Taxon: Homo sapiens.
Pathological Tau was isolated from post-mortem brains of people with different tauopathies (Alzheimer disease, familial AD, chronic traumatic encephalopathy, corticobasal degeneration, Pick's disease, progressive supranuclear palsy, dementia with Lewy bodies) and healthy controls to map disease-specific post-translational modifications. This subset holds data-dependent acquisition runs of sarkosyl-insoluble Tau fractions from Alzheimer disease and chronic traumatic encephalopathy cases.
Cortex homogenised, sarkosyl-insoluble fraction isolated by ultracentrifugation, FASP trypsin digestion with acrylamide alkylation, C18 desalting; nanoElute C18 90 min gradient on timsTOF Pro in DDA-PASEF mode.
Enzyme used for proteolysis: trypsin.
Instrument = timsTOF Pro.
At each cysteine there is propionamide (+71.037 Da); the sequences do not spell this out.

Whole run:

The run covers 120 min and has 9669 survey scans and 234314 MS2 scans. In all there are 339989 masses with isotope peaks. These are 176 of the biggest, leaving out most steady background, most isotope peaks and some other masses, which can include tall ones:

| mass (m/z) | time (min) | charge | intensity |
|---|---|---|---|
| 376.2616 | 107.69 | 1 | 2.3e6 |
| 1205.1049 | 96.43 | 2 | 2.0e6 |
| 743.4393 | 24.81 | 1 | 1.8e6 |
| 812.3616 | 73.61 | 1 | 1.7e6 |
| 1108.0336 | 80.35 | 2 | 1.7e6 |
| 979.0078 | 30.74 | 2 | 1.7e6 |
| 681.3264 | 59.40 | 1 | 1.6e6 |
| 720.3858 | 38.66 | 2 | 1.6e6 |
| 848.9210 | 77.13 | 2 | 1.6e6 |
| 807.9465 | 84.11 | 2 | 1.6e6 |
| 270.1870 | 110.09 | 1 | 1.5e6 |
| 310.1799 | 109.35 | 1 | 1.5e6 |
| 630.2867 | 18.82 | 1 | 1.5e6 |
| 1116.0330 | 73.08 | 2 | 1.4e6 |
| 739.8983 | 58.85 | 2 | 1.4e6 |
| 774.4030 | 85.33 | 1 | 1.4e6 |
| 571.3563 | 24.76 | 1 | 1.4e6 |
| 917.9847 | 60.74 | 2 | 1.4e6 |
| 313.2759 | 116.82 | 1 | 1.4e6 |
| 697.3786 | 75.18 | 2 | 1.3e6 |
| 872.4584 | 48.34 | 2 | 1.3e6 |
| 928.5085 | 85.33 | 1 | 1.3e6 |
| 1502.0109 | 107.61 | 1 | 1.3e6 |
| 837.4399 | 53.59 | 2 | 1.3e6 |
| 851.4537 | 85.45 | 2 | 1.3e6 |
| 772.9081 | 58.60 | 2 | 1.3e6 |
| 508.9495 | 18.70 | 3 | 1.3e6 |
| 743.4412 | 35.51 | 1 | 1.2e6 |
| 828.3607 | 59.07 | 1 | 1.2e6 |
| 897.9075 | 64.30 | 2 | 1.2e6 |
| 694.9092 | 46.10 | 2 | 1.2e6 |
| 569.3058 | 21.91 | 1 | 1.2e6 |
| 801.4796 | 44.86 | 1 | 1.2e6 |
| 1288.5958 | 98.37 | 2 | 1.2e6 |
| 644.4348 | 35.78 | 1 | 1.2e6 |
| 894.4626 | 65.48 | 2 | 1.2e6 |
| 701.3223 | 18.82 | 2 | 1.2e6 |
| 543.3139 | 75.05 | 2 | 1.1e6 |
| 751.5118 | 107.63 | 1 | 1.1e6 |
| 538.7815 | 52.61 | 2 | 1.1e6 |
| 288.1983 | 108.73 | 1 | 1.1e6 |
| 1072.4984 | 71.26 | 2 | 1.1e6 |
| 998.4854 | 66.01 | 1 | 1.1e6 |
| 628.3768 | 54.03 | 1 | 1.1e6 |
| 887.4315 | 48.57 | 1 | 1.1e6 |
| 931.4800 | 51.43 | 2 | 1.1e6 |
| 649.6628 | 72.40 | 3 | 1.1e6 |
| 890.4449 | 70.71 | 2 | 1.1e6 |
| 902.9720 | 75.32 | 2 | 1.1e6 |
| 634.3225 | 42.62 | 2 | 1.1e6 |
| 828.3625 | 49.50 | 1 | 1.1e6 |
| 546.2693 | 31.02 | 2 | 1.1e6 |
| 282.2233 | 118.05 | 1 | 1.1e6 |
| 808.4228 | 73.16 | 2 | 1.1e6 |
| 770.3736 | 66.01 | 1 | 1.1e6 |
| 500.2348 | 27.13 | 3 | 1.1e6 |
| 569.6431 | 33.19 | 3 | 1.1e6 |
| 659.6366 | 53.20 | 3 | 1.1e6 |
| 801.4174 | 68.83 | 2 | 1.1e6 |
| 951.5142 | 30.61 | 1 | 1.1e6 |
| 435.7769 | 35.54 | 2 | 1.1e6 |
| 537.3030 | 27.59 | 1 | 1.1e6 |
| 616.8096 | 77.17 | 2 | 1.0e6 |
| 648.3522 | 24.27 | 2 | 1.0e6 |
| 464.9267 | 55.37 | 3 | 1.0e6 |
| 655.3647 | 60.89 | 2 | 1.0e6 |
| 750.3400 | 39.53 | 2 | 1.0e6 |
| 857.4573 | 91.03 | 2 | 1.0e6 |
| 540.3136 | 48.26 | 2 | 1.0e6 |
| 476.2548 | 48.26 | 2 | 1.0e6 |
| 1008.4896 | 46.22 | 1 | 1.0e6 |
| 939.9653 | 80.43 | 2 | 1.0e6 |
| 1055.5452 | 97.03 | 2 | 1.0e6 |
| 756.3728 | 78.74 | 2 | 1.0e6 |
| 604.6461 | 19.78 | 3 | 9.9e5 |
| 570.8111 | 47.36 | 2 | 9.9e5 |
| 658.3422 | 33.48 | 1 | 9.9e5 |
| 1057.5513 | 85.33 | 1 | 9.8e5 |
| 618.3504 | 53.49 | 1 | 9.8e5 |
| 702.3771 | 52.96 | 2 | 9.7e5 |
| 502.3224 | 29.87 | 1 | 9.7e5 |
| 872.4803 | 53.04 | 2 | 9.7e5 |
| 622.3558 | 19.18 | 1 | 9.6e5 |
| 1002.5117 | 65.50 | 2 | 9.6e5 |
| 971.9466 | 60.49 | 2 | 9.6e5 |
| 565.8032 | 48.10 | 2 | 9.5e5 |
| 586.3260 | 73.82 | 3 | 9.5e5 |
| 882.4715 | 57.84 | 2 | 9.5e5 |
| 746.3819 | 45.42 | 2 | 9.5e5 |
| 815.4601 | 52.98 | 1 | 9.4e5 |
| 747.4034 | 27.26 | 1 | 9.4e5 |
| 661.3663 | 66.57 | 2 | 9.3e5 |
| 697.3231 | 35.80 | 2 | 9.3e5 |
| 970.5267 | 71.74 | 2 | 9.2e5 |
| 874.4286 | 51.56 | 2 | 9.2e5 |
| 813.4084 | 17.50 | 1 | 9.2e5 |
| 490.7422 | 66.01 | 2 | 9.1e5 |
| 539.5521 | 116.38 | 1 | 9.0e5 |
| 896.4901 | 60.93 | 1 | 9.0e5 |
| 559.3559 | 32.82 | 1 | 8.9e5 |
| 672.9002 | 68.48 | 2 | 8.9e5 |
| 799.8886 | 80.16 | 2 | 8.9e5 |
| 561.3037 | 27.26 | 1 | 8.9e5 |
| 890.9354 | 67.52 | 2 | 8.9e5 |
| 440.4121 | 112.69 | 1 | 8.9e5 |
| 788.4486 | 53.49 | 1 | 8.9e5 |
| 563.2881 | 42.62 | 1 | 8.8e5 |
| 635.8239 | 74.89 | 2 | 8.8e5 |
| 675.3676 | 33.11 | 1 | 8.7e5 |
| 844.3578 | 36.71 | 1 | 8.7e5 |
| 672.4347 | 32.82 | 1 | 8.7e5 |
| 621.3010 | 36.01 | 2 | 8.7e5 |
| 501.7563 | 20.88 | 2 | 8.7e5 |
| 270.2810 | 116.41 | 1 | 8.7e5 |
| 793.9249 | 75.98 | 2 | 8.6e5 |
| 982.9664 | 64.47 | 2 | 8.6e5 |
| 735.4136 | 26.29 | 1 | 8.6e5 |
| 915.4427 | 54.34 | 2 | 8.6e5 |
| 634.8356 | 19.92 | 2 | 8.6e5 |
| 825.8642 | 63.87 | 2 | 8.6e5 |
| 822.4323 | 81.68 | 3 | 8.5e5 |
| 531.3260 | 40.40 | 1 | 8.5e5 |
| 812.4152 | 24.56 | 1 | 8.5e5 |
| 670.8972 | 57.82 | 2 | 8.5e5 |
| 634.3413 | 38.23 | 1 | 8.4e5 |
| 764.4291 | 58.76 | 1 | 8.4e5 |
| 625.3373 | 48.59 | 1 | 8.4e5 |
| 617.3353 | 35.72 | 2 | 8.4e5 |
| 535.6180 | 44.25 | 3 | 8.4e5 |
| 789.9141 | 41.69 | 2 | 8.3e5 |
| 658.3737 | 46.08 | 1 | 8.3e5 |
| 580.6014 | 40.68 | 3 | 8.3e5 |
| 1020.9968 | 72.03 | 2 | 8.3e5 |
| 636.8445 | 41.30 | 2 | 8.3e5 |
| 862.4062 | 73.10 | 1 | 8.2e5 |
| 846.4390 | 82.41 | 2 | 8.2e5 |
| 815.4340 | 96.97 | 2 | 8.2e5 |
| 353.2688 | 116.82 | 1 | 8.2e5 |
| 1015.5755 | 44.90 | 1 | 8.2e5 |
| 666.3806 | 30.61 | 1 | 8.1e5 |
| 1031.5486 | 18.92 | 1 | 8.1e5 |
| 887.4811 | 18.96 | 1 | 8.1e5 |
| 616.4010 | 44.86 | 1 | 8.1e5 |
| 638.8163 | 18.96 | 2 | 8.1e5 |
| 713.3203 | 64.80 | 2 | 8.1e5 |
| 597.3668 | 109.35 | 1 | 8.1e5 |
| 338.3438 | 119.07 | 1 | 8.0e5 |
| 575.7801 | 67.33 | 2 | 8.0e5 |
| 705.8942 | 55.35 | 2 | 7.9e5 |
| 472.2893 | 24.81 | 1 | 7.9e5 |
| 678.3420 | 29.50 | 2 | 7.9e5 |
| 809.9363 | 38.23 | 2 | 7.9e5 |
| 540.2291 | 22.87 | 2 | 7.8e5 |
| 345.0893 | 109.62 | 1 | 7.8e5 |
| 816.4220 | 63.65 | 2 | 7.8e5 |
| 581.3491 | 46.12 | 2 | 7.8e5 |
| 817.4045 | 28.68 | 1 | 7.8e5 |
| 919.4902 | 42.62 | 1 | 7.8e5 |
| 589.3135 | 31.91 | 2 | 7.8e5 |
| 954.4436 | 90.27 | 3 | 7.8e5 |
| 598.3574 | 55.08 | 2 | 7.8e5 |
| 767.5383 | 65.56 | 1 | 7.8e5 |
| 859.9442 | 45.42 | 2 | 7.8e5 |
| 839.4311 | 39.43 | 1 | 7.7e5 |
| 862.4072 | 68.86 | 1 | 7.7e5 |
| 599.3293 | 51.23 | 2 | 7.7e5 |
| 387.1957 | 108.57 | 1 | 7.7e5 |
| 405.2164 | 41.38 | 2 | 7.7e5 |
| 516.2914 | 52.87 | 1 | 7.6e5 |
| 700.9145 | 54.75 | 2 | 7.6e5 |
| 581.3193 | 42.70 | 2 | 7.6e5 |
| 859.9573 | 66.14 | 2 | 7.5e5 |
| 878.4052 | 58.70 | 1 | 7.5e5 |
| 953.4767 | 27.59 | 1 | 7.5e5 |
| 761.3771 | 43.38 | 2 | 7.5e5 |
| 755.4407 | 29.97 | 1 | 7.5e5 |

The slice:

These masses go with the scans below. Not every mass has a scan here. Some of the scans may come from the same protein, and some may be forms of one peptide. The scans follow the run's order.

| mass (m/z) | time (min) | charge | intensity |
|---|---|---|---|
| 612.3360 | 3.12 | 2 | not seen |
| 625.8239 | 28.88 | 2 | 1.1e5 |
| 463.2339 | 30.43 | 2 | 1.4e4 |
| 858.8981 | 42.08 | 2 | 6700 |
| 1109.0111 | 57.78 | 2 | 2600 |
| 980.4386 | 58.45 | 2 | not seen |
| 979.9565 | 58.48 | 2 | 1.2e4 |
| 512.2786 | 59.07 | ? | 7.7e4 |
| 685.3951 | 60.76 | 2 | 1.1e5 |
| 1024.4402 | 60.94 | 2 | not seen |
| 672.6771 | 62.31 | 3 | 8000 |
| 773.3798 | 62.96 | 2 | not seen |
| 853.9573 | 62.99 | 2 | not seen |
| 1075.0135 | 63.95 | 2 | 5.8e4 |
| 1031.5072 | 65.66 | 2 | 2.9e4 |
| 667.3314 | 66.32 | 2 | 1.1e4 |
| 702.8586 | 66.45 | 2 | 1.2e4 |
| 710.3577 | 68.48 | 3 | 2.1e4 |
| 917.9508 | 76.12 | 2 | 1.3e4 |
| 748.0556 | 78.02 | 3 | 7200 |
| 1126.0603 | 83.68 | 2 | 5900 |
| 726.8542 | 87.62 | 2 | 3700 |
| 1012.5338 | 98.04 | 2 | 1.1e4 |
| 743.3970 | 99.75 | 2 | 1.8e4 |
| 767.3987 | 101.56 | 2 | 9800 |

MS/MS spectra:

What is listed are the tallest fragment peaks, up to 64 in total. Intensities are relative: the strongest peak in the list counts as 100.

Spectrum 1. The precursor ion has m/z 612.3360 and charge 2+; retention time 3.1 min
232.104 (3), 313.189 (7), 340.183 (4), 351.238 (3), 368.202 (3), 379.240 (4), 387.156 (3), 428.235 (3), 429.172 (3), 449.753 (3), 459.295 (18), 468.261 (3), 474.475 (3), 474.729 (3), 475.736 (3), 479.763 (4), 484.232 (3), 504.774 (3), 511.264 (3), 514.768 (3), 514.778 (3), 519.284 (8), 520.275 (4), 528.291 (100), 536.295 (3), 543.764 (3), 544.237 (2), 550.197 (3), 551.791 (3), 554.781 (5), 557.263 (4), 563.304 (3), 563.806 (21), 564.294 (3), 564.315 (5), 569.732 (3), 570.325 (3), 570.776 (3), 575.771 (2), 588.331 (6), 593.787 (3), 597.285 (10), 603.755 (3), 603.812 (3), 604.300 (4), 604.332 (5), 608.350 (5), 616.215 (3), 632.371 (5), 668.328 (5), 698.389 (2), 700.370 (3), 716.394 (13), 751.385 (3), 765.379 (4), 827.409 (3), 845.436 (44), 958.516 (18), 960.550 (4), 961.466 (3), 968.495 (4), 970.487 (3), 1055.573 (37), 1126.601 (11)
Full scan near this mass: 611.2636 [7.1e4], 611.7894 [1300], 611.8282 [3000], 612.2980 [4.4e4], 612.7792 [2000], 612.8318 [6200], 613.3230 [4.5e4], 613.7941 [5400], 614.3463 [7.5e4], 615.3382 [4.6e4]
Suggested sequence: PAPIEQEPSKK [99%]
Protein: Serine--tRNA ligase, cytoplasmic (SARS1, P49591)
Peak identities: 313.189 internal PSK, 351.238 a4, 379.240 b4, 459.295 y4, 479.763 y8(2+), 519.284 y9-H2O(2+), 528.291 y9(2+), 563.806 y10(2+), 570.325 y5-H2O, 588.331 y5, 597.285 internal PIEQE, 603.812 parent-NH3(2+), 698.389 y6-H2O, 716.394 y6, 765.379 b7, 827.409 y7-H2O, 845.436 y7, 958.516 y8, 1055.573 y9, 1126.601 y10

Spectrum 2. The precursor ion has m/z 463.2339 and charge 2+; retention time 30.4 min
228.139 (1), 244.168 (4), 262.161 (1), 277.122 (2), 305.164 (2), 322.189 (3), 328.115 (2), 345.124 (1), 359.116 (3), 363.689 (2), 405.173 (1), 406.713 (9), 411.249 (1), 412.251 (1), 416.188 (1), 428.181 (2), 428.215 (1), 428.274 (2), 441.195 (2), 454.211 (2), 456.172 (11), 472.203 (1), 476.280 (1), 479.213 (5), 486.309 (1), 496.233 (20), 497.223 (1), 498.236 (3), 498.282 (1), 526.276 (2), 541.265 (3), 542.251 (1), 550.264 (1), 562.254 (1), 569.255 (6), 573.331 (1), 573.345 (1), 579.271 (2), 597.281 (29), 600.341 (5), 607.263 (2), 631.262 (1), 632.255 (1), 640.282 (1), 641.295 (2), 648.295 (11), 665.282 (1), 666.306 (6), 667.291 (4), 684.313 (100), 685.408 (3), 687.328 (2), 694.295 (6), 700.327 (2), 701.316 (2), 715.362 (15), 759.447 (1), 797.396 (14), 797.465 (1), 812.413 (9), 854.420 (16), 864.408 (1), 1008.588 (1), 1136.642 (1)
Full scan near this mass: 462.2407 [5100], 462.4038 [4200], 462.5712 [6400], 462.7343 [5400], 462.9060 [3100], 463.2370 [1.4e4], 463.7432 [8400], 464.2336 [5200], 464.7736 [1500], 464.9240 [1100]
Suggested sequence: AGLSTCFR [99%]
Protein: Serine--tRNA ligase, cytoplasmic (SARS1, P49591)
Peak identities: 305.164 y2-NH3, 322.189 y2, 496.233 y3, 579.271 y4-H2O, 597.281 y4, 666.306 y5-H2O, 667.291 y5-NH3, 684.313 y5, 797.396 y6, 854.420 y7

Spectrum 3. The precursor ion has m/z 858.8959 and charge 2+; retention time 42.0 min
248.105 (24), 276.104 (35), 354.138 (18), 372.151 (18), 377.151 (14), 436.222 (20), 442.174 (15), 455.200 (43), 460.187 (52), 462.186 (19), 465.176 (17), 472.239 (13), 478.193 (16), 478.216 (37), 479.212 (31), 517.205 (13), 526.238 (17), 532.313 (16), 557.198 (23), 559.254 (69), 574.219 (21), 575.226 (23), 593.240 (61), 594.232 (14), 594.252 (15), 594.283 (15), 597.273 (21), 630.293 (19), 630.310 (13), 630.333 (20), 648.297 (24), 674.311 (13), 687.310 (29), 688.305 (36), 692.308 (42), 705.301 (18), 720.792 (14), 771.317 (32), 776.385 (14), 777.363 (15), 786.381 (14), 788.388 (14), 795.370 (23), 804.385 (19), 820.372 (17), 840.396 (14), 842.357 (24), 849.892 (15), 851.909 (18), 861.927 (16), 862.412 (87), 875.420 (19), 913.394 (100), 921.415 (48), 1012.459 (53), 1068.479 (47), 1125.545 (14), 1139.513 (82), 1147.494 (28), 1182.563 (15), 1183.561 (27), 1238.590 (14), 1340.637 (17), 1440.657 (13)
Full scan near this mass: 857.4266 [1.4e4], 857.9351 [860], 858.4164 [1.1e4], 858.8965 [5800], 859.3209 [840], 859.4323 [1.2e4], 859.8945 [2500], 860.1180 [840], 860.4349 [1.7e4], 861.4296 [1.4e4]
Suggested sequence: EGGQYGLVAACAAGGQGH [99%]
Protein: Trifunctional enzyme subunit beta, mitochondrial (HADHB, P55084)
Peak identities: 354.138 b4-H2O, 372.151 b4, 455.200 y5, 517.205 b5-H2O, 526.238 y6, 574.219 b6-H2O, 597.273 y7, 687.310 b7-H2O, 771.317 y8, 786.381 b8-H2O, 804.385 b8, 842.357 y9, 849.892 parent-H2O(2+), 875.420 b9, 913.394 y10, 1012.459 y11, 1125.545 y12, 1182.563 y13

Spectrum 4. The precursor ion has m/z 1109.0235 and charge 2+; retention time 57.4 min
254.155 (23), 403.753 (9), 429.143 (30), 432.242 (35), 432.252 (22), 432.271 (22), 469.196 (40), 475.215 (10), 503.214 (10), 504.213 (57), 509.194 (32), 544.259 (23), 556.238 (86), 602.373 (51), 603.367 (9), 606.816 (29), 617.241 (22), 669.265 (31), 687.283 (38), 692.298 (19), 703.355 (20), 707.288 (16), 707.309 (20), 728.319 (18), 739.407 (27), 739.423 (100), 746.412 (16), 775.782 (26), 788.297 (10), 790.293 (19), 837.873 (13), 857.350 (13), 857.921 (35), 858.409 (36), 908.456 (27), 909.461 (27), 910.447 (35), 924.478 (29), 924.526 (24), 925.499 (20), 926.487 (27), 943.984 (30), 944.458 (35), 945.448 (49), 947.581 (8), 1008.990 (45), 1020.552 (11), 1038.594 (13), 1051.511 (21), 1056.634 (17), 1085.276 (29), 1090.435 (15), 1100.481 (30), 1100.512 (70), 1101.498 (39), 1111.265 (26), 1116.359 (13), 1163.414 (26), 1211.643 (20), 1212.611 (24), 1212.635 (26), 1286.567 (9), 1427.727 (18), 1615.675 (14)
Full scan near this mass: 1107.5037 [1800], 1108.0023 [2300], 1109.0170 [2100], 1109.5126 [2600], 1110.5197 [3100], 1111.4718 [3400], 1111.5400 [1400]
Suggested sequence: DSQATAMSVDCLGQHAVLSGR [90%]
Protein: GATOR2 complex protein WDR59 (WDR59, Q6PJI9)
Peak identities: 432.252 y4, 475.215 a5, 503.214 b5, 556.238 b6-H2O, 602.373 y6, 687.283 b7-H2O, 739.423 y7, 857.921 y16(2+), 908.456 y17(2+), 1020.552 y10-NH3, 1051.511 y20(2+), 1100.512 parent-NH3(2+), 1163.414 b11-NH3, 1211.643 y11, 1615.675 b15

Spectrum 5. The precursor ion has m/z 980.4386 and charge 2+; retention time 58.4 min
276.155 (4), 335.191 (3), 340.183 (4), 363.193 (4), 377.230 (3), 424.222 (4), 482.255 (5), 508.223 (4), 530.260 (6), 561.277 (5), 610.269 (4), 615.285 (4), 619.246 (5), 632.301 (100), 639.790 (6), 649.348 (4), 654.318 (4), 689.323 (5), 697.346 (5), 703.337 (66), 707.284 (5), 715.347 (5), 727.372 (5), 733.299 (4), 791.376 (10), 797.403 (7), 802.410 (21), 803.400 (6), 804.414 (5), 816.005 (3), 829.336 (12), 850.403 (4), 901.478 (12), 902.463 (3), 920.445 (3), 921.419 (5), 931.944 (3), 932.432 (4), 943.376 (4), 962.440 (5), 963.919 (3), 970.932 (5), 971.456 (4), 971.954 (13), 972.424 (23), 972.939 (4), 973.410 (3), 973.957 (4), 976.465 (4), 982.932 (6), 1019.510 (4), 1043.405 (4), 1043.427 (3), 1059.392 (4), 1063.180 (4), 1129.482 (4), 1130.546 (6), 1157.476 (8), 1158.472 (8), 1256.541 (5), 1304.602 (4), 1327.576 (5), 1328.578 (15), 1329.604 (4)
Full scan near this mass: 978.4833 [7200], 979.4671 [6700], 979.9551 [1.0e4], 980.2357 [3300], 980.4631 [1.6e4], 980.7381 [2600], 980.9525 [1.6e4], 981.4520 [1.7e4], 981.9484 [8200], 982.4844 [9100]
Suggested sequence: LGCYFCNDVVAPGDSTR with an M+1 precursor [90%]
Protein: Ubiquitin-like modifier-activating enzyme ATG7 (ATG7, O95352)
Peak identities: 363.193 y3, 508.223 b4, 632.301 y6, 703.337 y7, 802.410 y8, 829.336 b6, 901.478 y9, 943.376 b7, 970.932 parent-H2O(2+), 1129.482 a9, 1130.546 y11, 1157.476 b9, 1158.472 b9 M+1, 1256.541 b10, 1304.602 y12, 1327.576 b11, 1328.578 b11 M+1

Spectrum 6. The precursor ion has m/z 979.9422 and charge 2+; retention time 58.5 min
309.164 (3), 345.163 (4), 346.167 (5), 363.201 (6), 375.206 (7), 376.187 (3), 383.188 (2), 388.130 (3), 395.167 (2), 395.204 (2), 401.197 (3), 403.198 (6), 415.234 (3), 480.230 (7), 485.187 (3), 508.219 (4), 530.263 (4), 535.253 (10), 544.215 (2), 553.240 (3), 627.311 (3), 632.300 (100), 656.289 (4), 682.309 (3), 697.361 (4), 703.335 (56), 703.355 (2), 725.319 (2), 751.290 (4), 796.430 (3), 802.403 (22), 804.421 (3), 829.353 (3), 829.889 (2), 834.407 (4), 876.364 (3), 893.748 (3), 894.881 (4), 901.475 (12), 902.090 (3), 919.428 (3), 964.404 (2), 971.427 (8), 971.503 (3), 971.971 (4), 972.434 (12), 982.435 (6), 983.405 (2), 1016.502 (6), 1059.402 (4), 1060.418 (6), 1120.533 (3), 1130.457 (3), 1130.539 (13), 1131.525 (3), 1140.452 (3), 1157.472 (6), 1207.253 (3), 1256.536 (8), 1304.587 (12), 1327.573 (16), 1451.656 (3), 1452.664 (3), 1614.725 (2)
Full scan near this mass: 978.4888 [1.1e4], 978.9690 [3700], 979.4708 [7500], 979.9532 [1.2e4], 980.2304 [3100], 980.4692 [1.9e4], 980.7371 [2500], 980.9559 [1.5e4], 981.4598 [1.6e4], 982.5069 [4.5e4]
Suggested sequence: LGCYFCNDVVAPGDSTR [99%]
Protein: Ubiquitin-like modifier-activating enzyme ATG7 (ATG7, O95352)
Peak identities: 345.163 b3, 346.167 y3-NH3, 363.201 y3, 480.230 a4, 485.187 internal CYF, 508.219 b4, 535.253 y5, 632.300 y6, 703.335 y7, 802.403 y8, 829.353 b6, 894.881 y15(2+), 901.475 y9, 971.427 parent-NH3(2+), 1016.502 y10, 1130.539 y11, 1140.452 b9-NH3, 1157.472 b9, 1256.536 b10, 1304.587 y12, 1327.573 b11, 1451.656 y13, 1452.664 y13 M+1, 1614.725 y14

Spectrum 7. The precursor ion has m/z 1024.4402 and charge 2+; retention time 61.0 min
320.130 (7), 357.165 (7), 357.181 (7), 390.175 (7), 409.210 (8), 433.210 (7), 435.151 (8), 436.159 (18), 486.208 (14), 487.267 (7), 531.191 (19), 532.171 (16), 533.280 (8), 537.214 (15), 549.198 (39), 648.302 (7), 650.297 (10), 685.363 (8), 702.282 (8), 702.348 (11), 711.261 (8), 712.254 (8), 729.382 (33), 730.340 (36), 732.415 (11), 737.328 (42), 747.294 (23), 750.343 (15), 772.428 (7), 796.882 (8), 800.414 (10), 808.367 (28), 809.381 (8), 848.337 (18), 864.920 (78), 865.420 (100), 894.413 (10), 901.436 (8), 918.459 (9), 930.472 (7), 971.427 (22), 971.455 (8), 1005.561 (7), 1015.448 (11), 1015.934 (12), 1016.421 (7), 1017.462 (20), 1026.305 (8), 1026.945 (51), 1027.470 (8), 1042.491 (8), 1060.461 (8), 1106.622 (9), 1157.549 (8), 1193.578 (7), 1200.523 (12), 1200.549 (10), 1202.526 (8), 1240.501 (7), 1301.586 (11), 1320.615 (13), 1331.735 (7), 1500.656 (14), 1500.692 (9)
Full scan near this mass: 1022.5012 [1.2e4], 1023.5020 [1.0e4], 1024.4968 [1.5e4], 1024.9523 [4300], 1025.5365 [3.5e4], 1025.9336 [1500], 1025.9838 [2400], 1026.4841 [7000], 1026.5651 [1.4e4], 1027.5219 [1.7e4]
Suggested sequence: STMDNPTTTQYASLM[Oxidation]HSF [99%]
Protein: Dynein light chain roadblock-type 1 (DYNLRB1, Q9NP97)
Peak identities: 320.130 b3, 390.175 y3, 435.151 b4, 531.191 b5-H2O, 532.171 b5-NH3, 537.214 y4, 549.198 b5, 650.297 y5, 737.328 y6, 747.294 b7, 750.343 y13(2+), 808.367 y7, 848.337 b8, 971.427 y8, 1015.448 parent-H2O(2+), 1015.934 parent-NH3(2+), 1200.523 y10, 1240.501 b11, 1301.586 y11

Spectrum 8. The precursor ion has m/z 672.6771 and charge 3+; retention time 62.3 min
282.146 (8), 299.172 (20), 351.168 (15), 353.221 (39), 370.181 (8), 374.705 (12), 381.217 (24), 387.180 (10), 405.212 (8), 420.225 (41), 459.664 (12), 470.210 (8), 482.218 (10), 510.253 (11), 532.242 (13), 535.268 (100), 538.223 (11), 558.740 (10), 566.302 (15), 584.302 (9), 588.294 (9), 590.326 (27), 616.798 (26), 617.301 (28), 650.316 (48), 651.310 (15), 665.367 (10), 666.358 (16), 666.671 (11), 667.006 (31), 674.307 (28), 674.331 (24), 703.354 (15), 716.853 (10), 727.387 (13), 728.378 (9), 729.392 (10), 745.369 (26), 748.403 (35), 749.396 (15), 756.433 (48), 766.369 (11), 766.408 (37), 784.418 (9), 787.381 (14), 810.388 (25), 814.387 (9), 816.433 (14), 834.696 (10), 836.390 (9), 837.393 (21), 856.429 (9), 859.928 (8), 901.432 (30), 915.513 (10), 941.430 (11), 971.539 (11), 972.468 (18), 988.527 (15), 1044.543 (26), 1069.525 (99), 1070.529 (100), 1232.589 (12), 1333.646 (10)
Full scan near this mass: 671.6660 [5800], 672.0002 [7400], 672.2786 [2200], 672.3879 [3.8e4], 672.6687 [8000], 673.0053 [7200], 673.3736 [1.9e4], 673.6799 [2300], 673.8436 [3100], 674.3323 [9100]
Suggested sequence: QGLVEGVTYPACHGIWSK [99%]
Protein: Vesicular glutamate transporter 1 (SLC17A7, Q9P2U7) (or a close relative)
Peak identities: 282.146 b3-NH3, 299.172 b3, 381.217 b4-NH3, 420.225 y3, 482.218 internal CHGI, 510.253 b5-NH3, 535.268 y9(2+), 566.302 b6-H2O, 584.302 b6, 590.326 y5, 616.798 y10(2+), 617.301 y10(2+) M+1, 665.367 b7-H2O, 666.358 b7-NH3, 666.671 parent-H2O(3+), 667.006 parent-NH3(3+), 716.853 y12(2+), 727.387 y6, 745.369 y13(2+), 766.408 b8-H2O, 784.418 b8, 901.432 y7, 972.468 y8, 1044.543 b10, 1069.525 y9, 1070.529 y9 M+1, 1232.589 y10, 1333.646 y11

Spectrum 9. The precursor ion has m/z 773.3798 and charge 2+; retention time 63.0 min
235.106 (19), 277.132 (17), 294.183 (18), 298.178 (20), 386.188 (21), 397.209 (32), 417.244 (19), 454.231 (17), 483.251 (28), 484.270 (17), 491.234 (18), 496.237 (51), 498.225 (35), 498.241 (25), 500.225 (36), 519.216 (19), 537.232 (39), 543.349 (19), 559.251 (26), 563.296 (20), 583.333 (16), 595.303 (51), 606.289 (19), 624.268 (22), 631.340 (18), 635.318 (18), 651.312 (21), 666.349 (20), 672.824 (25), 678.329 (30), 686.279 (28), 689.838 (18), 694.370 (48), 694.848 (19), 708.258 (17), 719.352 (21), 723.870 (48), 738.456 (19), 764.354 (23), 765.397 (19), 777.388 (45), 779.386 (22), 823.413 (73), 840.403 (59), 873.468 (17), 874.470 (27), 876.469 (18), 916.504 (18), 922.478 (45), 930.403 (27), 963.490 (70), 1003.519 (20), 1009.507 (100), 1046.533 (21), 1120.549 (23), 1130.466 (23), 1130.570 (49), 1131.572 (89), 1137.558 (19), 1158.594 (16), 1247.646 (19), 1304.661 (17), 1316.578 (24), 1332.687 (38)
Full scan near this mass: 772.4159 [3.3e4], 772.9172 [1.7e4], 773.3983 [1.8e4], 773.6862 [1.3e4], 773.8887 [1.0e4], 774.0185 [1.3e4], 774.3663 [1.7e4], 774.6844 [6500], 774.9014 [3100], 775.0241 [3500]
Suggested sequence: SSSFQSVEVVCFR [99%]
Protein: Ubiquitin-like modifier-activating enzyme ATG7 (ATG7, O95352)
Peak identities: 496.237 y3, 519.216 b5-H2O, 537.232 b5, 595.303 y4, 624.268 b6, 694.370 y5, 764.354 parent-H2O(2+), 823.413 y6, 922.478 y7, 1009.507 y8, 1120.549 y9-NH3, 1137.558 y9

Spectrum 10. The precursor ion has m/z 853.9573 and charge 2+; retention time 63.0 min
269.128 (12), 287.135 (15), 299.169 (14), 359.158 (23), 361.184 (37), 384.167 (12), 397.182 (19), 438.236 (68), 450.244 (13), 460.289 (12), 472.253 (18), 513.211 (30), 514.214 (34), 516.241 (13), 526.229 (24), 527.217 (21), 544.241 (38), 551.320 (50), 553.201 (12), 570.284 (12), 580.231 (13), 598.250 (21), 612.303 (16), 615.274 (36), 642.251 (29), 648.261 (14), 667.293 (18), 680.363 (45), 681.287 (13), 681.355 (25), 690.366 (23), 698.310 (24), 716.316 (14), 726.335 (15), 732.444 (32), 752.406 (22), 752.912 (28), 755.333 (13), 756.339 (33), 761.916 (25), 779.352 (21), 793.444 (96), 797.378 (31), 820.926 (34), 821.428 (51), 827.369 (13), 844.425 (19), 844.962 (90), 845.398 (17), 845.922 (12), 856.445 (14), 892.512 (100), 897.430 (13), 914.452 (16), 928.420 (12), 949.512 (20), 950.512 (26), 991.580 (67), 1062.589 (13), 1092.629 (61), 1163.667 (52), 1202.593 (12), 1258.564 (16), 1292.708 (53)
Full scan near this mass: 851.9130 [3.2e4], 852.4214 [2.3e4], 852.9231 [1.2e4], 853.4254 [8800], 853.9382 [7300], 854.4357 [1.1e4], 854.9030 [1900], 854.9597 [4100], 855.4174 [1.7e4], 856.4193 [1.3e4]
Suggested sequence: GQTQEATVVLEIYQK [99%]
Protein: Neural cell adhesion molecule 2 (NCAM2, O15394)
Peak identities: 269.128 b3-H2O, 287.135 b3, 359.158 internal TQE, 397.182 b4-H2O, 438.236 y3, 516.241 a5, 526.229 b5-H2O, 544.241 b5, 551.320 y4, 598.250 b6-NH3, 615.274 b6, 680.363 y5, 698.310 b7-H2O, 716.316 b7, 752.406 y13-H2O(2+), 752.912 y13-H2O(2+) M+1, 793.444 y6, 797.378 b8-H2O, 892.512 y7, 897.430 b9-NH3, 914.452 b9, 991.580 y8, 1092.629 y9, 1163.667 y10, 1292.708 y11

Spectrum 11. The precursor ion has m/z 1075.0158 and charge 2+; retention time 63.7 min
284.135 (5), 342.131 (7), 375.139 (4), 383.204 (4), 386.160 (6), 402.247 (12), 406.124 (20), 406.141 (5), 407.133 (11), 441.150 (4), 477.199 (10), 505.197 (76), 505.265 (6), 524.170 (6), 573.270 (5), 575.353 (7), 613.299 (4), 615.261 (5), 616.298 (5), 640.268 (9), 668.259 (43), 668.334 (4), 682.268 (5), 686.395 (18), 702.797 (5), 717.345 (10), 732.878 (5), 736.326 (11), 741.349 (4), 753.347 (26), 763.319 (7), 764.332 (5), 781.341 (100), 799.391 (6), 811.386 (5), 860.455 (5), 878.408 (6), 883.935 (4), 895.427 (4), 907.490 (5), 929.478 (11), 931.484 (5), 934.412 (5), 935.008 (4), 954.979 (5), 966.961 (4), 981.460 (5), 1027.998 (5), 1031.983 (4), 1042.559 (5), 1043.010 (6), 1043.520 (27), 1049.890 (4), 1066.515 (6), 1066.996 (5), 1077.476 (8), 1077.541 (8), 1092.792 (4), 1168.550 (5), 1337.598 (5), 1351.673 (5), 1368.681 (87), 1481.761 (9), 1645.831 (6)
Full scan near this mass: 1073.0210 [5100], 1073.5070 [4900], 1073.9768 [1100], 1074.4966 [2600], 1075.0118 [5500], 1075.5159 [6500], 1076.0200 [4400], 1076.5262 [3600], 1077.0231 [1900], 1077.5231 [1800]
Suggested sequence: M[Oxidation]EEVYLPDNINEGQVQVR [99%]
Protein: Prostaglandin reductase 2 (PTGR2, Q8N8N7)
Peak identities: 342.131 b3-CH4SO, 402.247 y3, 406.124 b3, 477.199 a4, 505.197 b4, 505.265 internal EVYL, 640.268 a5, 668.259 b5, 686.395 y6, 717.345 b6-CH4SO, 732.878 y13-NH3(2+), 753.347 a6, 763.319 b6-H2O, 781.341 b6, 878.408 b7, 929.478 y8, 1042.559 y9, 1043.010 parent-CH4SO(2+), 1066.515 parent-NH3(2+), 1351.673 y12-NH3, 1368.681 y12, 1481.761 y13

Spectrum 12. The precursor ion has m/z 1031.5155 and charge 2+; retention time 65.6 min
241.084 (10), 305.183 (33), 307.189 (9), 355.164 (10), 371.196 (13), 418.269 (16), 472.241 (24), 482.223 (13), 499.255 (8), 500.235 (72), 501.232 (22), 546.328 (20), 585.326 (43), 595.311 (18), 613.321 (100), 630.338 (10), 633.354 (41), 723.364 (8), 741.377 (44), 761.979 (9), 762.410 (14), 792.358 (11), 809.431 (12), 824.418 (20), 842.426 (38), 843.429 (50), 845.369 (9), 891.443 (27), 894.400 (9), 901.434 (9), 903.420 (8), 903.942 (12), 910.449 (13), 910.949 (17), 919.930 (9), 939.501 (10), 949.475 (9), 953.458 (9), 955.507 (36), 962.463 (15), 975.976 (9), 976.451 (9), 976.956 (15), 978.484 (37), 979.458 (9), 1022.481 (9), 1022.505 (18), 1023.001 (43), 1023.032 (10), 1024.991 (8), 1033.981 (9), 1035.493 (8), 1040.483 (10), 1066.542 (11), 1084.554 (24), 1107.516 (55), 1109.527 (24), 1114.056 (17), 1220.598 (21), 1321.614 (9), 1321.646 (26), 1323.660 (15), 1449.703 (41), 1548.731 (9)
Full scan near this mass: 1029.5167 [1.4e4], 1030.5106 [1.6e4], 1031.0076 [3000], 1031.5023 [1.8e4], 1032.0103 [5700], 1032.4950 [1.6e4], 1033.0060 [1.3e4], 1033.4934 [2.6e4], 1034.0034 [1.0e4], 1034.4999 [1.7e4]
Suggested sequence: LEQEIQTLESEESQISAK [99%]
Protein: Isoform 6 of PALM2-AKAP2 fusion protein (PALM2AKAP2, Q9Y2D5-8) (or a close relative)
Peak identities: 305.183 y3, 371.196 b3, 418.269 y4, 472.241 a4, 482.223 b4-H2O, 499.255 internal QEIQ, 500.235 b4, 546.328 y5, 585.326 a5, 595.311 b5-H2O, 613.321 b5, 633.354 y6, 723.364 b6-H2O, 741.377 b6, 762.410 y7, 824.418 b7-H2O, 842.426 b7, 891.443 y8, 901.434 y16-H2O(2+), 910.449 y16(2+), 910.949 y16(2+) M+1, 955.507 b8, 978.484 y9, 1022.505 parent-H2O(2+), 1023.001 parent-NH3(2+), 1066.542 b9-H2O, 1084.554 b9, 1107.516 y10, 1220.598 y11, 1321.646 y12, 1449.703 y13

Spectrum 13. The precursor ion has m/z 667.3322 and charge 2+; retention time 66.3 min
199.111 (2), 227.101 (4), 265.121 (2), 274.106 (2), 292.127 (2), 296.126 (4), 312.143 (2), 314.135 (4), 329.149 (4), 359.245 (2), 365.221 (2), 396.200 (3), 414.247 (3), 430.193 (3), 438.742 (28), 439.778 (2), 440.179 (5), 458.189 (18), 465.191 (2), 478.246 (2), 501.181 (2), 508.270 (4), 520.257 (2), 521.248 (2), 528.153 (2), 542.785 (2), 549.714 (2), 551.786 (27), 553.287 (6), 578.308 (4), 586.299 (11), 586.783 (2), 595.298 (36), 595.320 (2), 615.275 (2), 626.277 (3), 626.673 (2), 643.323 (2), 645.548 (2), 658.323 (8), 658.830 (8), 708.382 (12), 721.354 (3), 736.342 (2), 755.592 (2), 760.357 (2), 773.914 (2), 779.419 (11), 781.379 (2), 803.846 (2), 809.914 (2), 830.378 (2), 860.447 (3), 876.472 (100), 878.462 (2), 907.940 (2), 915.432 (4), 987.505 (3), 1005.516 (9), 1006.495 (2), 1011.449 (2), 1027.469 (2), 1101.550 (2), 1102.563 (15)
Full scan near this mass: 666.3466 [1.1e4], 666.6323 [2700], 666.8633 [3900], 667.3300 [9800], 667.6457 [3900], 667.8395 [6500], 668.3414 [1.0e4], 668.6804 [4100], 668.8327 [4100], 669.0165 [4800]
Suggested sequence: SGSPEPAISWFR [99%]
Protein: Neural cell adhesion molecule 2 (NCAM2, O15394)
Peak identities: 227.101 internal PE, 296.126 internal SPE-H2O, 314.135 internal SPE, 329.149 b4, 430.193 a5, 438.742 y7(2+), 440.179 b5-H2O, 458.189 b5, 508.270 y3, 542.785 y9-H2O(2+), 551.786 y9(2+), 586.299 y10-H2O(2+), 586.783 y10-NH3(2+), 595.298 y4, 626.277 b7, 658.323 parent-H2O(2+), 658.830 parent-H2O(2+) M+1, 708.382 y5, 721.354 b8-H2O, 779.419 y6, 876.472 y7, 987.505 y8-H2O, 1005.516 y8, 1102.563 y9

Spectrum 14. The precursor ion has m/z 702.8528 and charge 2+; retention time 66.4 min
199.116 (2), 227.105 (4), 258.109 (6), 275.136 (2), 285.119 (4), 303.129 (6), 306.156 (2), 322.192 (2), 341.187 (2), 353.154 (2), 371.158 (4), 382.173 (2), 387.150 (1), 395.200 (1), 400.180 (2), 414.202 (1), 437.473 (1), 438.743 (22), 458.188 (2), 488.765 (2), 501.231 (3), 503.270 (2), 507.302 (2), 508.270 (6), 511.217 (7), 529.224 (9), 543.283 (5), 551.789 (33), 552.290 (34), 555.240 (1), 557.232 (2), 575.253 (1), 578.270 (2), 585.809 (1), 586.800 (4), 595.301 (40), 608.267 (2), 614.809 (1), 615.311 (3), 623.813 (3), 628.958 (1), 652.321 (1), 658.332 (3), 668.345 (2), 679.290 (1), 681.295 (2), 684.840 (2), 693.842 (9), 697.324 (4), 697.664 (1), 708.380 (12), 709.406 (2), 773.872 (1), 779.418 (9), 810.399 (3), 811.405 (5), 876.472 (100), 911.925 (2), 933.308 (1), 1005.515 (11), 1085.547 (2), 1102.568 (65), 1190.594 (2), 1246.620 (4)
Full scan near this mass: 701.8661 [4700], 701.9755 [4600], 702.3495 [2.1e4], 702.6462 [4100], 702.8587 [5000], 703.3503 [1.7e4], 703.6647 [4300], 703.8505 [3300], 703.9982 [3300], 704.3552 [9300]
Compared with scan 13, this peptide measures about 71.04 Da heavier. Shared peaks include that scan's y4, y5, y6, y7, y7(2+), y8, y9 and y9(2+). Moved by the same mass: that scan's b4 to 400.180 (b5 here), b5 to 529.224 (b6 here), b7 to 697.324 (b8 here).
Suggested sequence: ASGSPEPAISWFR [99%]
Protein: Neural cell adhesion molecule 2 (NCAM2, O15394)
Peak identities: 275.136 a4, 285.119 b4-H2O, 303.129 b4, 322.192 y2, 371.158 internal GSPE, 382.173 b5-H2O, 400.180 b5, 438.743 y7(2+), 501.231 a6, 503.270 y8(2+), 508.270 y3, 511.217 b6-H2O, 529.224 b6, 543.283 y9-NH3(2+), 551.789 y9(2+), 552.290 y9(2+) M+1, 578.270 y4-NH3, 586.800 y10-NH3(2+), 595.301 y4, 608.267 b7-H2O, 614.809 y11-H2O(2+), 615.311 y11-NH3(2+), 623.813 y11(2+), 658.332 y12-H2O(2+), 693.842 parent-H2O(2+), 697.324 b8, 708.380 y5, 779.418 y6, 810.399 b9, 876.472 y7, 1005.515 y8, 1085.547 y9-NH3, 1102.568 y9, 1246.620 y11

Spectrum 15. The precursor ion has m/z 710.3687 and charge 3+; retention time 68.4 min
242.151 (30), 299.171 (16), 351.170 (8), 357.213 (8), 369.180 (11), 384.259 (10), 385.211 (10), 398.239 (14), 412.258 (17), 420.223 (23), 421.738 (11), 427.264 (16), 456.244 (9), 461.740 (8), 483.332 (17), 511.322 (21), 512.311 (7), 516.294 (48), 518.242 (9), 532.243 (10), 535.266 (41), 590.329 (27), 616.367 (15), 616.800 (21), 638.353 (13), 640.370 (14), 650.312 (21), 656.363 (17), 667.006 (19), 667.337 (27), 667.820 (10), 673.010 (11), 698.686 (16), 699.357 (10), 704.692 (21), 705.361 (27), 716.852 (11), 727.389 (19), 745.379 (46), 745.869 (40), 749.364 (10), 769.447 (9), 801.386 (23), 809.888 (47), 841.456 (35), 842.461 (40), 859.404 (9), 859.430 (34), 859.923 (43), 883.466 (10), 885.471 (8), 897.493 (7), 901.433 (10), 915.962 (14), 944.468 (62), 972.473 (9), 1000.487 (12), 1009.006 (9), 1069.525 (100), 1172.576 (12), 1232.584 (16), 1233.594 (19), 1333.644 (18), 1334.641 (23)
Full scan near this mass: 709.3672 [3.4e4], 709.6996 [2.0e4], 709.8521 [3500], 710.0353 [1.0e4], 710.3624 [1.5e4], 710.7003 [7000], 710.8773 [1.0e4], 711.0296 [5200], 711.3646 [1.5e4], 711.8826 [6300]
Compared with scan 8, the neutral mass is about 113.07 Da heavier. Shared peaks include that scan's y8, y9, y9(2+), y10, y10(2+), y11, y12(2+) and y13(2+). Moved by the same mass: scan 8's b3 to 412.258 (b4 here), b8 to 897.493 (b9 here).
Suggested sequence: LQGLVEGVTYPACHGIWSK [99%]
Protein: Vesicular glutamate transporter 1 (SLC17A7, Q9P2U7) (or a close relative)
Peak identities: 242.151 b2, 299.171 b3, 384.259 a4, 385.211 internal VEGV, 398.239 internal QGLV, 412.258 b4, 420.223 y3, 483.332 a5, 511.322 b5, 535.266 y9(2+), 590.329 y5, 616.800 y10(2+), 640.370 b6, 650.312 internal PACHGI, 704.692 parent-NH3(3+), 716.852 y12(2+), 727.389 y6, 745.379 y13(2+), 801.386 y14-NH3(2+), 809.888 y14(2+), 859.430 y15(2+), 897.493 b9, 901.433 y7, 915.962 y16(2+), 944.468 y17(2+), 972.473 y8, 1069.525 y9, 1232.584 y10, 1233.594 y10 M+1, 1333.644 y11, 1334.641 y11 M+1

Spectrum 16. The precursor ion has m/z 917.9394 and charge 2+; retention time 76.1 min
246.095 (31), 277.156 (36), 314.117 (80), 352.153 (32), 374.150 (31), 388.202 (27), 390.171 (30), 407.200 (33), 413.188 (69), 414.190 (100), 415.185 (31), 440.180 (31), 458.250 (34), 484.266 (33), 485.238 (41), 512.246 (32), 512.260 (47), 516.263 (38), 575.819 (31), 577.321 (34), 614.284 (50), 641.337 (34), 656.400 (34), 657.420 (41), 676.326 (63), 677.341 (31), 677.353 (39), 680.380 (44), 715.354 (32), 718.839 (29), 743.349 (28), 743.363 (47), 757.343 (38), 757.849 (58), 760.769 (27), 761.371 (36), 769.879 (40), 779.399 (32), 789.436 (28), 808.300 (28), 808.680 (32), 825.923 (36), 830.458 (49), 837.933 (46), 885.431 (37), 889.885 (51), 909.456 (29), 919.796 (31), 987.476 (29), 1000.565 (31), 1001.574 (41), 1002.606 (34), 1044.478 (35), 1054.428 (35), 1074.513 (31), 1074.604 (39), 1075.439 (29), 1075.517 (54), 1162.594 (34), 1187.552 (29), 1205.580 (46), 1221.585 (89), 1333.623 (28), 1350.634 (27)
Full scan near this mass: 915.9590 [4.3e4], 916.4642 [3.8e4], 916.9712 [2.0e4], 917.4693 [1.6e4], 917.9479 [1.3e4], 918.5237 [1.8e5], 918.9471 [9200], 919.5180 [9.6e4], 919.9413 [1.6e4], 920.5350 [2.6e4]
Suggested sequence: [Gln->pyro-Glu]-QPLYEFEDCLGGGKPK [90%]
Protein: Ubiquitin-like modifier-activating enzyme ATG7 (ATG7, O95352)
Peak identities: 485.238 b4, 614.284 b5, 656.400 y7, 743.349 b6-H2O, 757.343 y13(2+), 757.849 y13(2+) M+1, 830.458 y8, 1074.513 y10, 1221.585 y11, 1333.623 y12-NH3, 1350.634 y12

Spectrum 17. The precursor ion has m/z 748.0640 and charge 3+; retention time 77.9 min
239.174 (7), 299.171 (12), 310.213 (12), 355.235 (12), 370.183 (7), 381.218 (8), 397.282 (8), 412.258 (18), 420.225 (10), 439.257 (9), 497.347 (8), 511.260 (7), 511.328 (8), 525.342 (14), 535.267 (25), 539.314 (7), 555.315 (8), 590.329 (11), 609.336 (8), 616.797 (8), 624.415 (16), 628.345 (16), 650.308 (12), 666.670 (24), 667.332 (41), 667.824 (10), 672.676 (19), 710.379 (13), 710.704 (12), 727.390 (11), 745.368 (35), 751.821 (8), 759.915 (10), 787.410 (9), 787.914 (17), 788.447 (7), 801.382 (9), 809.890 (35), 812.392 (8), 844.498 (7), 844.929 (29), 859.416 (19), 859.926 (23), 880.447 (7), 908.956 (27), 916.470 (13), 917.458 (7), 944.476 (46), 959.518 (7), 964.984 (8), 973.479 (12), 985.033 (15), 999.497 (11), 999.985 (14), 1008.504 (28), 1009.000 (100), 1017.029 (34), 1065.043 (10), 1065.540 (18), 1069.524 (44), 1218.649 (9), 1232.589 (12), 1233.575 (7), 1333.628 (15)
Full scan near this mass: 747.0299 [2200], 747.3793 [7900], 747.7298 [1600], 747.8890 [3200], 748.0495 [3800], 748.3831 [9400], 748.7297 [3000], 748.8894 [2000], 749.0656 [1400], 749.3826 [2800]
Against scan 15, this peptide measures about 113.09 Da heavier. Recurring here: scan 15's y9(2+), y10, y10(2+), y11, y13(2+), y14(2+), y15(2+) and y17(2+). Moved by the same mass: that scan's b2 to 355.235 (b3 here), b3 to 412.258 (b4 here), b4 to 525.342 (b5 here), b5 to 624.415 (b6 here).
Suggested sequence: ILQGLVEGVTYPACHGIWSK [99%]
Protein: Vesicular glutamate transporter 1 (SLC17A7, Q9P2U7) (or a close relative)
Peak identities: 299.171 internal LQG, 355.235 b3, 412.258 b4, 420.225 y3, 497.347 a5, 525.342 b5, 535.267 y9(2+), 590.329 y5, 616.797 y10(2+), 624.415 b6, 650.308 internal PACHGI, 667.332 y11(2+), 672.676 y18(3+), 727.390 y6, 745.368 y13(2+), 801.382 y14-NH3(2+), 809.890 y14(2+), 859.416 y15(2+), 944.476 y17(2+), 999.497 y18-H2O(2+), 999.985 y18-NH3(2+), 1008.504 y18(2+), 1065.043 y19(2+), 1065.540 y19(2+) M+1, 1069.524 y9, 1232.589 y10, 1333.628 y11

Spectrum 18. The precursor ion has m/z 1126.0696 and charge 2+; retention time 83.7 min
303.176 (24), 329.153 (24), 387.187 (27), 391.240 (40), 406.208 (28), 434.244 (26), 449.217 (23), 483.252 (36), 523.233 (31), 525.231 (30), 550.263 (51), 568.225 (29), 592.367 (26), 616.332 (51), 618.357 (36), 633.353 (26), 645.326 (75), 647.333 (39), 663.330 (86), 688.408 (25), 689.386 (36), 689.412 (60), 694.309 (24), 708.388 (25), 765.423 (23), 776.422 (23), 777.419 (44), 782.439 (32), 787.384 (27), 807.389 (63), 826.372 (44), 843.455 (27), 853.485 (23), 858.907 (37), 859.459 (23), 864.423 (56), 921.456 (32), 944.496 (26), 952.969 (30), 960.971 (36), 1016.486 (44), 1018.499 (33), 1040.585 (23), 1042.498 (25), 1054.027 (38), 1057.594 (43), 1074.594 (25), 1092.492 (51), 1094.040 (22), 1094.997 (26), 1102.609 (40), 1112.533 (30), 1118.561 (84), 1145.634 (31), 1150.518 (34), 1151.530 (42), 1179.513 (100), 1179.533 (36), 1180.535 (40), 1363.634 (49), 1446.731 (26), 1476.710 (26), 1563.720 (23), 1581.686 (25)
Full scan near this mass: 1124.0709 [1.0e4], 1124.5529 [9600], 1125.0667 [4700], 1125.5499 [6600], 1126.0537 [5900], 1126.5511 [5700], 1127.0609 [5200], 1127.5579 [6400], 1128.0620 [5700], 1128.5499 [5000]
Suggested sequence: SLGELYILNVNDIQETCQK [90%]
Protein: GATOR2 complex protein WDR59 (WDR59, Q6PJI9)
Peak identities: 387.187 b4, 449.217 y3, 550.263 y4, 645.326 b6-H2O, 663.330 b6, 776.422 b7, 1102.609 b10

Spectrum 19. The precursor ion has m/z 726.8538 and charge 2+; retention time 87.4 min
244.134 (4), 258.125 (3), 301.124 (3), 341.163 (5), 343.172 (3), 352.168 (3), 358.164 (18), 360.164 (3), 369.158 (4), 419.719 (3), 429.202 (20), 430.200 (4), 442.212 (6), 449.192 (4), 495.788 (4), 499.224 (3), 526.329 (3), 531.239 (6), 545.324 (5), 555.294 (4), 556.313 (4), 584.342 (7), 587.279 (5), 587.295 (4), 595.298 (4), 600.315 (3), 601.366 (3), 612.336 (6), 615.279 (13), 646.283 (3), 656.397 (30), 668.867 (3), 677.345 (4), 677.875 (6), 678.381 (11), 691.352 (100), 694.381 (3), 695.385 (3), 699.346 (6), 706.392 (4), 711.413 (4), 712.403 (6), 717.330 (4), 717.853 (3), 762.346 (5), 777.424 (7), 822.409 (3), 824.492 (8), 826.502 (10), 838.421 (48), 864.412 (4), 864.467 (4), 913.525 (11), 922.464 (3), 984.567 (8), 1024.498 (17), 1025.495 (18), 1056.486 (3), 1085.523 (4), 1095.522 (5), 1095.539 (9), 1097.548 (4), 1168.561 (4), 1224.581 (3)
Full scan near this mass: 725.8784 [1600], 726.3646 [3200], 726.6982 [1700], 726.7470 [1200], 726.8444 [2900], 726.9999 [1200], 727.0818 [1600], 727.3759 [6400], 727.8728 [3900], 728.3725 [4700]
Suggested sequence: DLEAWFPGSGAFR [90%]
Protein: Serine--tRNA ligase, cytoplasmic (SARS1, P49591)
Peak identities: 258.125 internal AW, 358.164 b3, 419.719 y8(2+), 429.202 b4, 587.279 a5, 615.279 b5, 691.352 y7, 762.346 b6, 838.421 y8, 1024.498 y9, 1025.495 y9 M+1, 1095.539 y10, 1224.581 y11

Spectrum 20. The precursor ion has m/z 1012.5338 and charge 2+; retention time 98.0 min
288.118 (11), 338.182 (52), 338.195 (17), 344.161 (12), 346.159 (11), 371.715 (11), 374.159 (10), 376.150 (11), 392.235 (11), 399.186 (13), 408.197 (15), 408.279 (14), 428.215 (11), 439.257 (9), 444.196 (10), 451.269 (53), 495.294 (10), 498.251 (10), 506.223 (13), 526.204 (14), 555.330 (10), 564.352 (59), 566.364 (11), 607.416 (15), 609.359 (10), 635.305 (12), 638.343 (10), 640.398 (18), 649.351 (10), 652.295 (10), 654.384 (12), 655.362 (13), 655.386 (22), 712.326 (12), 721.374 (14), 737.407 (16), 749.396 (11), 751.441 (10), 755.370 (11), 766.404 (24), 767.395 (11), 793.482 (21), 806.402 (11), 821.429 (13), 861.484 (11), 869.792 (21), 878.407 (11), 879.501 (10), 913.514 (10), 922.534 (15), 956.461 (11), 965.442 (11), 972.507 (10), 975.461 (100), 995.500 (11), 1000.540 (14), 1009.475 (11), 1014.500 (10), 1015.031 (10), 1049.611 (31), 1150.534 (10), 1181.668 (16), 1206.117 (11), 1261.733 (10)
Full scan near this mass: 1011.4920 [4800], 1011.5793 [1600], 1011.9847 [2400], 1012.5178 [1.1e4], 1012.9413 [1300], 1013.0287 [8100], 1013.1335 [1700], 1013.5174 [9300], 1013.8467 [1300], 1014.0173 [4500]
Suggested sequence: LSHISTAGTLAQPFAASVPR [60%]
Protein: Microtubule organization protein AKNA (AKNA, Q7Z591), if the peptide is right
Peak identities: 338.182 b3, 451.269 b4, 649.351 y13-NH3(2+), 749.396 b8-H2O, 767.395 b8, 972.507 y9

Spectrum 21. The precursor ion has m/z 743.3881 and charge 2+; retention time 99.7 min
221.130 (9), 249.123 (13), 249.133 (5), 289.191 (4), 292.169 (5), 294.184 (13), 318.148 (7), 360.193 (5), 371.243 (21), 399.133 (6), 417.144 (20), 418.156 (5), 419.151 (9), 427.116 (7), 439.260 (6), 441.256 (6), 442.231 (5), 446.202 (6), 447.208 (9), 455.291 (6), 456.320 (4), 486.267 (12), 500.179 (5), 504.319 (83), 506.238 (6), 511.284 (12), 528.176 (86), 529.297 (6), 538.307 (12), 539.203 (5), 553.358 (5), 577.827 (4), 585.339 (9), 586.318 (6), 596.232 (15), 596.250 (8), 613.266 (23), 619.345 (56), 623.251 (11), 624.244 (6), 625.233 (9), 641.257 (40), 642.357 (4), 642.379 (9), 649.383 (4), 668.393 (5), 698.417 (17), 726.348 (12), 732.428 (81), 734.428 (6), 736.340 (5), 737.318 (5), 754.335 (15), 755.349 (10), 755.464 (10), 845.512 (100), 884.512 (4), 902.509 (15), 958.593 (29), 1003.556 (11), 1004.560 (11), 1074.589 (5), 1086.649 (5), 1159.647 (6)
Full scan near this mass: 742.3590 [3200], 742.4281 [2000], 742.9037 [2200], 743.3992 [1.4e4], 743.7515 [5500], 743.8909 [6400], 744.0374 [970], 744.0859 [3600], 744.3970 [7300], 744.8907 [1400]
Suggested sequence: no confident match
Several fragments fit a peptide of similar m/z: ATTAALLLEAQAATGFLVDPVR (3+, m/z 743.42): 371.243 y3, 486.267 y4, 529.297 b6, 585.339 y5, 642.379 b7, 698.417 y6, 755.464 b8, 884.512 b9, 902.509 y8, 1003.556 y9, 1074.589 y10

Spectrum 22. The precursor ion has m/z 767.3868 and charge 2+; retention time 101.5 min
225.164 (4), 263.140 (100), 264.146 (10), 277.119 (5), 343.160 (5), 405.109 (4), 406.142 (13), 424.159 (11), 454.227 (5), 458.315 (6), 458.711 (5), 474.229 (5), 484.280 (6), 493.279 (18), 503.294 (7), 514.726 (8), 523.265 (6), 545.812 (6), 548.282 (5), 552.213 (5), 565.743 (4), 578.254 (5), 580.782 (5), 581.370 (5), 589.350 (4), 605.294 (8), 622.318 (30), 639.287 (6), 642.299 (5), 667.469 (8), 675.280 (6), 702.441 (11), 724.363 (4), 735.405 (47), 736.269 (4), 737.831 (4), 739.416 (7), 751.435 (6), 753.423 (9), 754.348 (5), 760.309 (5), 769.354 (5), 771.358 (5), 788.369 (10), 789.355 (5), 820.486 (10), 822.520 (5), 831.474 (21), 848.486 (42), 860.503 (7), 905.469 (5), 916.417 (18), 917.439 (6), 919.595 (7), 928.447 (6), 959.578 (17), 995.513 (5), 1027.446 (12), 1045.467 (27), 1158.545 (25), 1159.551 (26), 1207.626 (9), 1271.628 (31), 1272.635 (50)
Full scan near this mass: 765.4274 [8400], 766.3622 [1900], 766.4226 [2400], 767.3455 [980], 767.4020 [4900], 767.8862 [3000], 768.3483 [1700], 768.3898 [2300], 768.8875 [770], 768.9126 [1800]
Suggested sequence: EFM[Oxidation]PPGLQELIPF [95%]
Protein: Serine--tRNA ligase, cytoplasmic (SARS1, P49591)
Peak identities: 263.140 y2, 277.119 b2, 406.142 b3-H2O, 424.159 b3, 484.280 internal LQEL, 493.279 internal PPGLQ, 622.318 internal PPGLQE, 675.280 b6, 724.363 b7-CH4SO, 788.369 b7, 916.417 b8, 1027.446 b9-H2O, 1045.467 b9, 1158.545 b10, 1159.551 b10 M+1, 1271.628 b11

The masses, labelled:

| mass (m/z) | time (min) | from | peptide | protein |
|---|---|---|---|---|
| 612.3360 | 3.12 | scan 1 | PAPIEQEPSKK | SARS1 |
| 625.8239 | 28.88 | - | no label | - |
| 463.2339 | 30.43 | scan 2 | AGLSTCFR | SARS1 |
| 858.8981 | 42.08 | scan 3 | EGGQYGLVAACAAGGQGH | HADHB |
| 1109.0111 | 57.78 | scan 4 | DSQATAMSVDCLGQHAVLSGR | WDR59 |
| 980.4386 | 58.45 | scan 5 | LGCYFCNDVVAPGDSTR with an M+1 precursor | ATG7 |
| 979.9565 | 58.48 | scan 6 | LGCYFCNDVVAPGDSTR | ATG7 |
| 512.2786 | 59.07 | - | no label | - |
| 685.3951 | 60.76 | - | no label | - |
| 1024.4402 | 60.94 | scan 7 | STMDNPTTTQYASLM[Oxidation]HSF | DYNLRB1 |
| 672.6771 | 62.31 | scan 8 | QGLVEGVTYPACHGIWSK | SLC17A7 (or a close relative) |
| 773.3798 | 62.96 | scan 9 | SSSFQSVEVVCFR | ATG7 |
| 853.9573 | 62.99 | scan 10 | GQTQEATVVLEIYQK | NCAM2 |
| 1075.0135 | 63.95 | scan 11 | M[Oxidation]EEVYLPDNINEGQVQVR | PTGR2 |
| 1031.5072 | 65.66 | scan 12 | LEQEIQTLESEESQISAK | PALM2AKAP2 (or a close relative) |
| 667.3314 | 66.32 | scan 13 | SGSPEPAISWFR | NCAM2 |
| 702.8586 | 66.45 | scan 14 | ASGSPEPAISWFR | NCAM2 |
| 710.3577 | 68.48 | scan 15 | LQGLVEGVTYPACHGIWSK | SLC17A7 (or a close relative) |
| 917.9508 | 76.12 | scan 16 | [Gln->pyro-Glu]-QPLYEFEDCLGGGKPK | ATG7 |
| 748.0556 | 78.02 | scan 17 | ILQGLVEGVTYPACHGIWSK | SLC17A7 (or a close relative) |
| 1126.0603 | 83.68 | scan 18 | SLGELYILNVNDIQETCQK | WDR59 |
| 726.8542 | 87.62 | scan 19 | DLEAWFPGSGAFR | SARS1 |
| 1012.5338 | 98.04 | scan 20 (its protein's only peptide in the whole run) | LSHISTAGTLAQPFAASVPR (uncertain) | AKNA, if the peptide is right (rests on one peptide) |
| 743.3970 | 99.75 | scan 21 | no label | - |
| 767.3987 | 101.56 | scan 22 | EFM[Oxidation]PPGLQELIPF | SARS1 |

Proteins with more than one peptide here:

- Scans 1, 2, 19 and 22: 4 peptides of Serine--tRNA ligase, cytoplasmic (SARS1, P49591). These scans cover residues 295-302, 378-390, 458-470 and 473-483 of its 514 residues.
- Scans 4 and 18: 2 peptides of GATOR2 complex protein WDR59 (WDR59, Q6PJI9). These scans cover residues 16-36 and 661-679 of its 974 residues.
- Scans 5, 6, 9 and 16: 3 peptides of Ubiquitin-like modifier-activating enzyme ATG7 (ATG7, O95352). These scans cover residues 257-269, 398-413 and 548-564 of its 703 residues.
- Scans 8, 15 and 17: 3 peptides of Vesicular glutamate transporter 1 (SLC17A7, Q9P2U7). These scans cover residues 177-196 of its 560 residues. Each could also come from a close relative.
- Scans 10, 13 and 14: 3 peptides of Neural cell adhesion molecule 2 (NCAM2, O15394). These scans cover residues 100-114 and 234-246 of its 837 residues.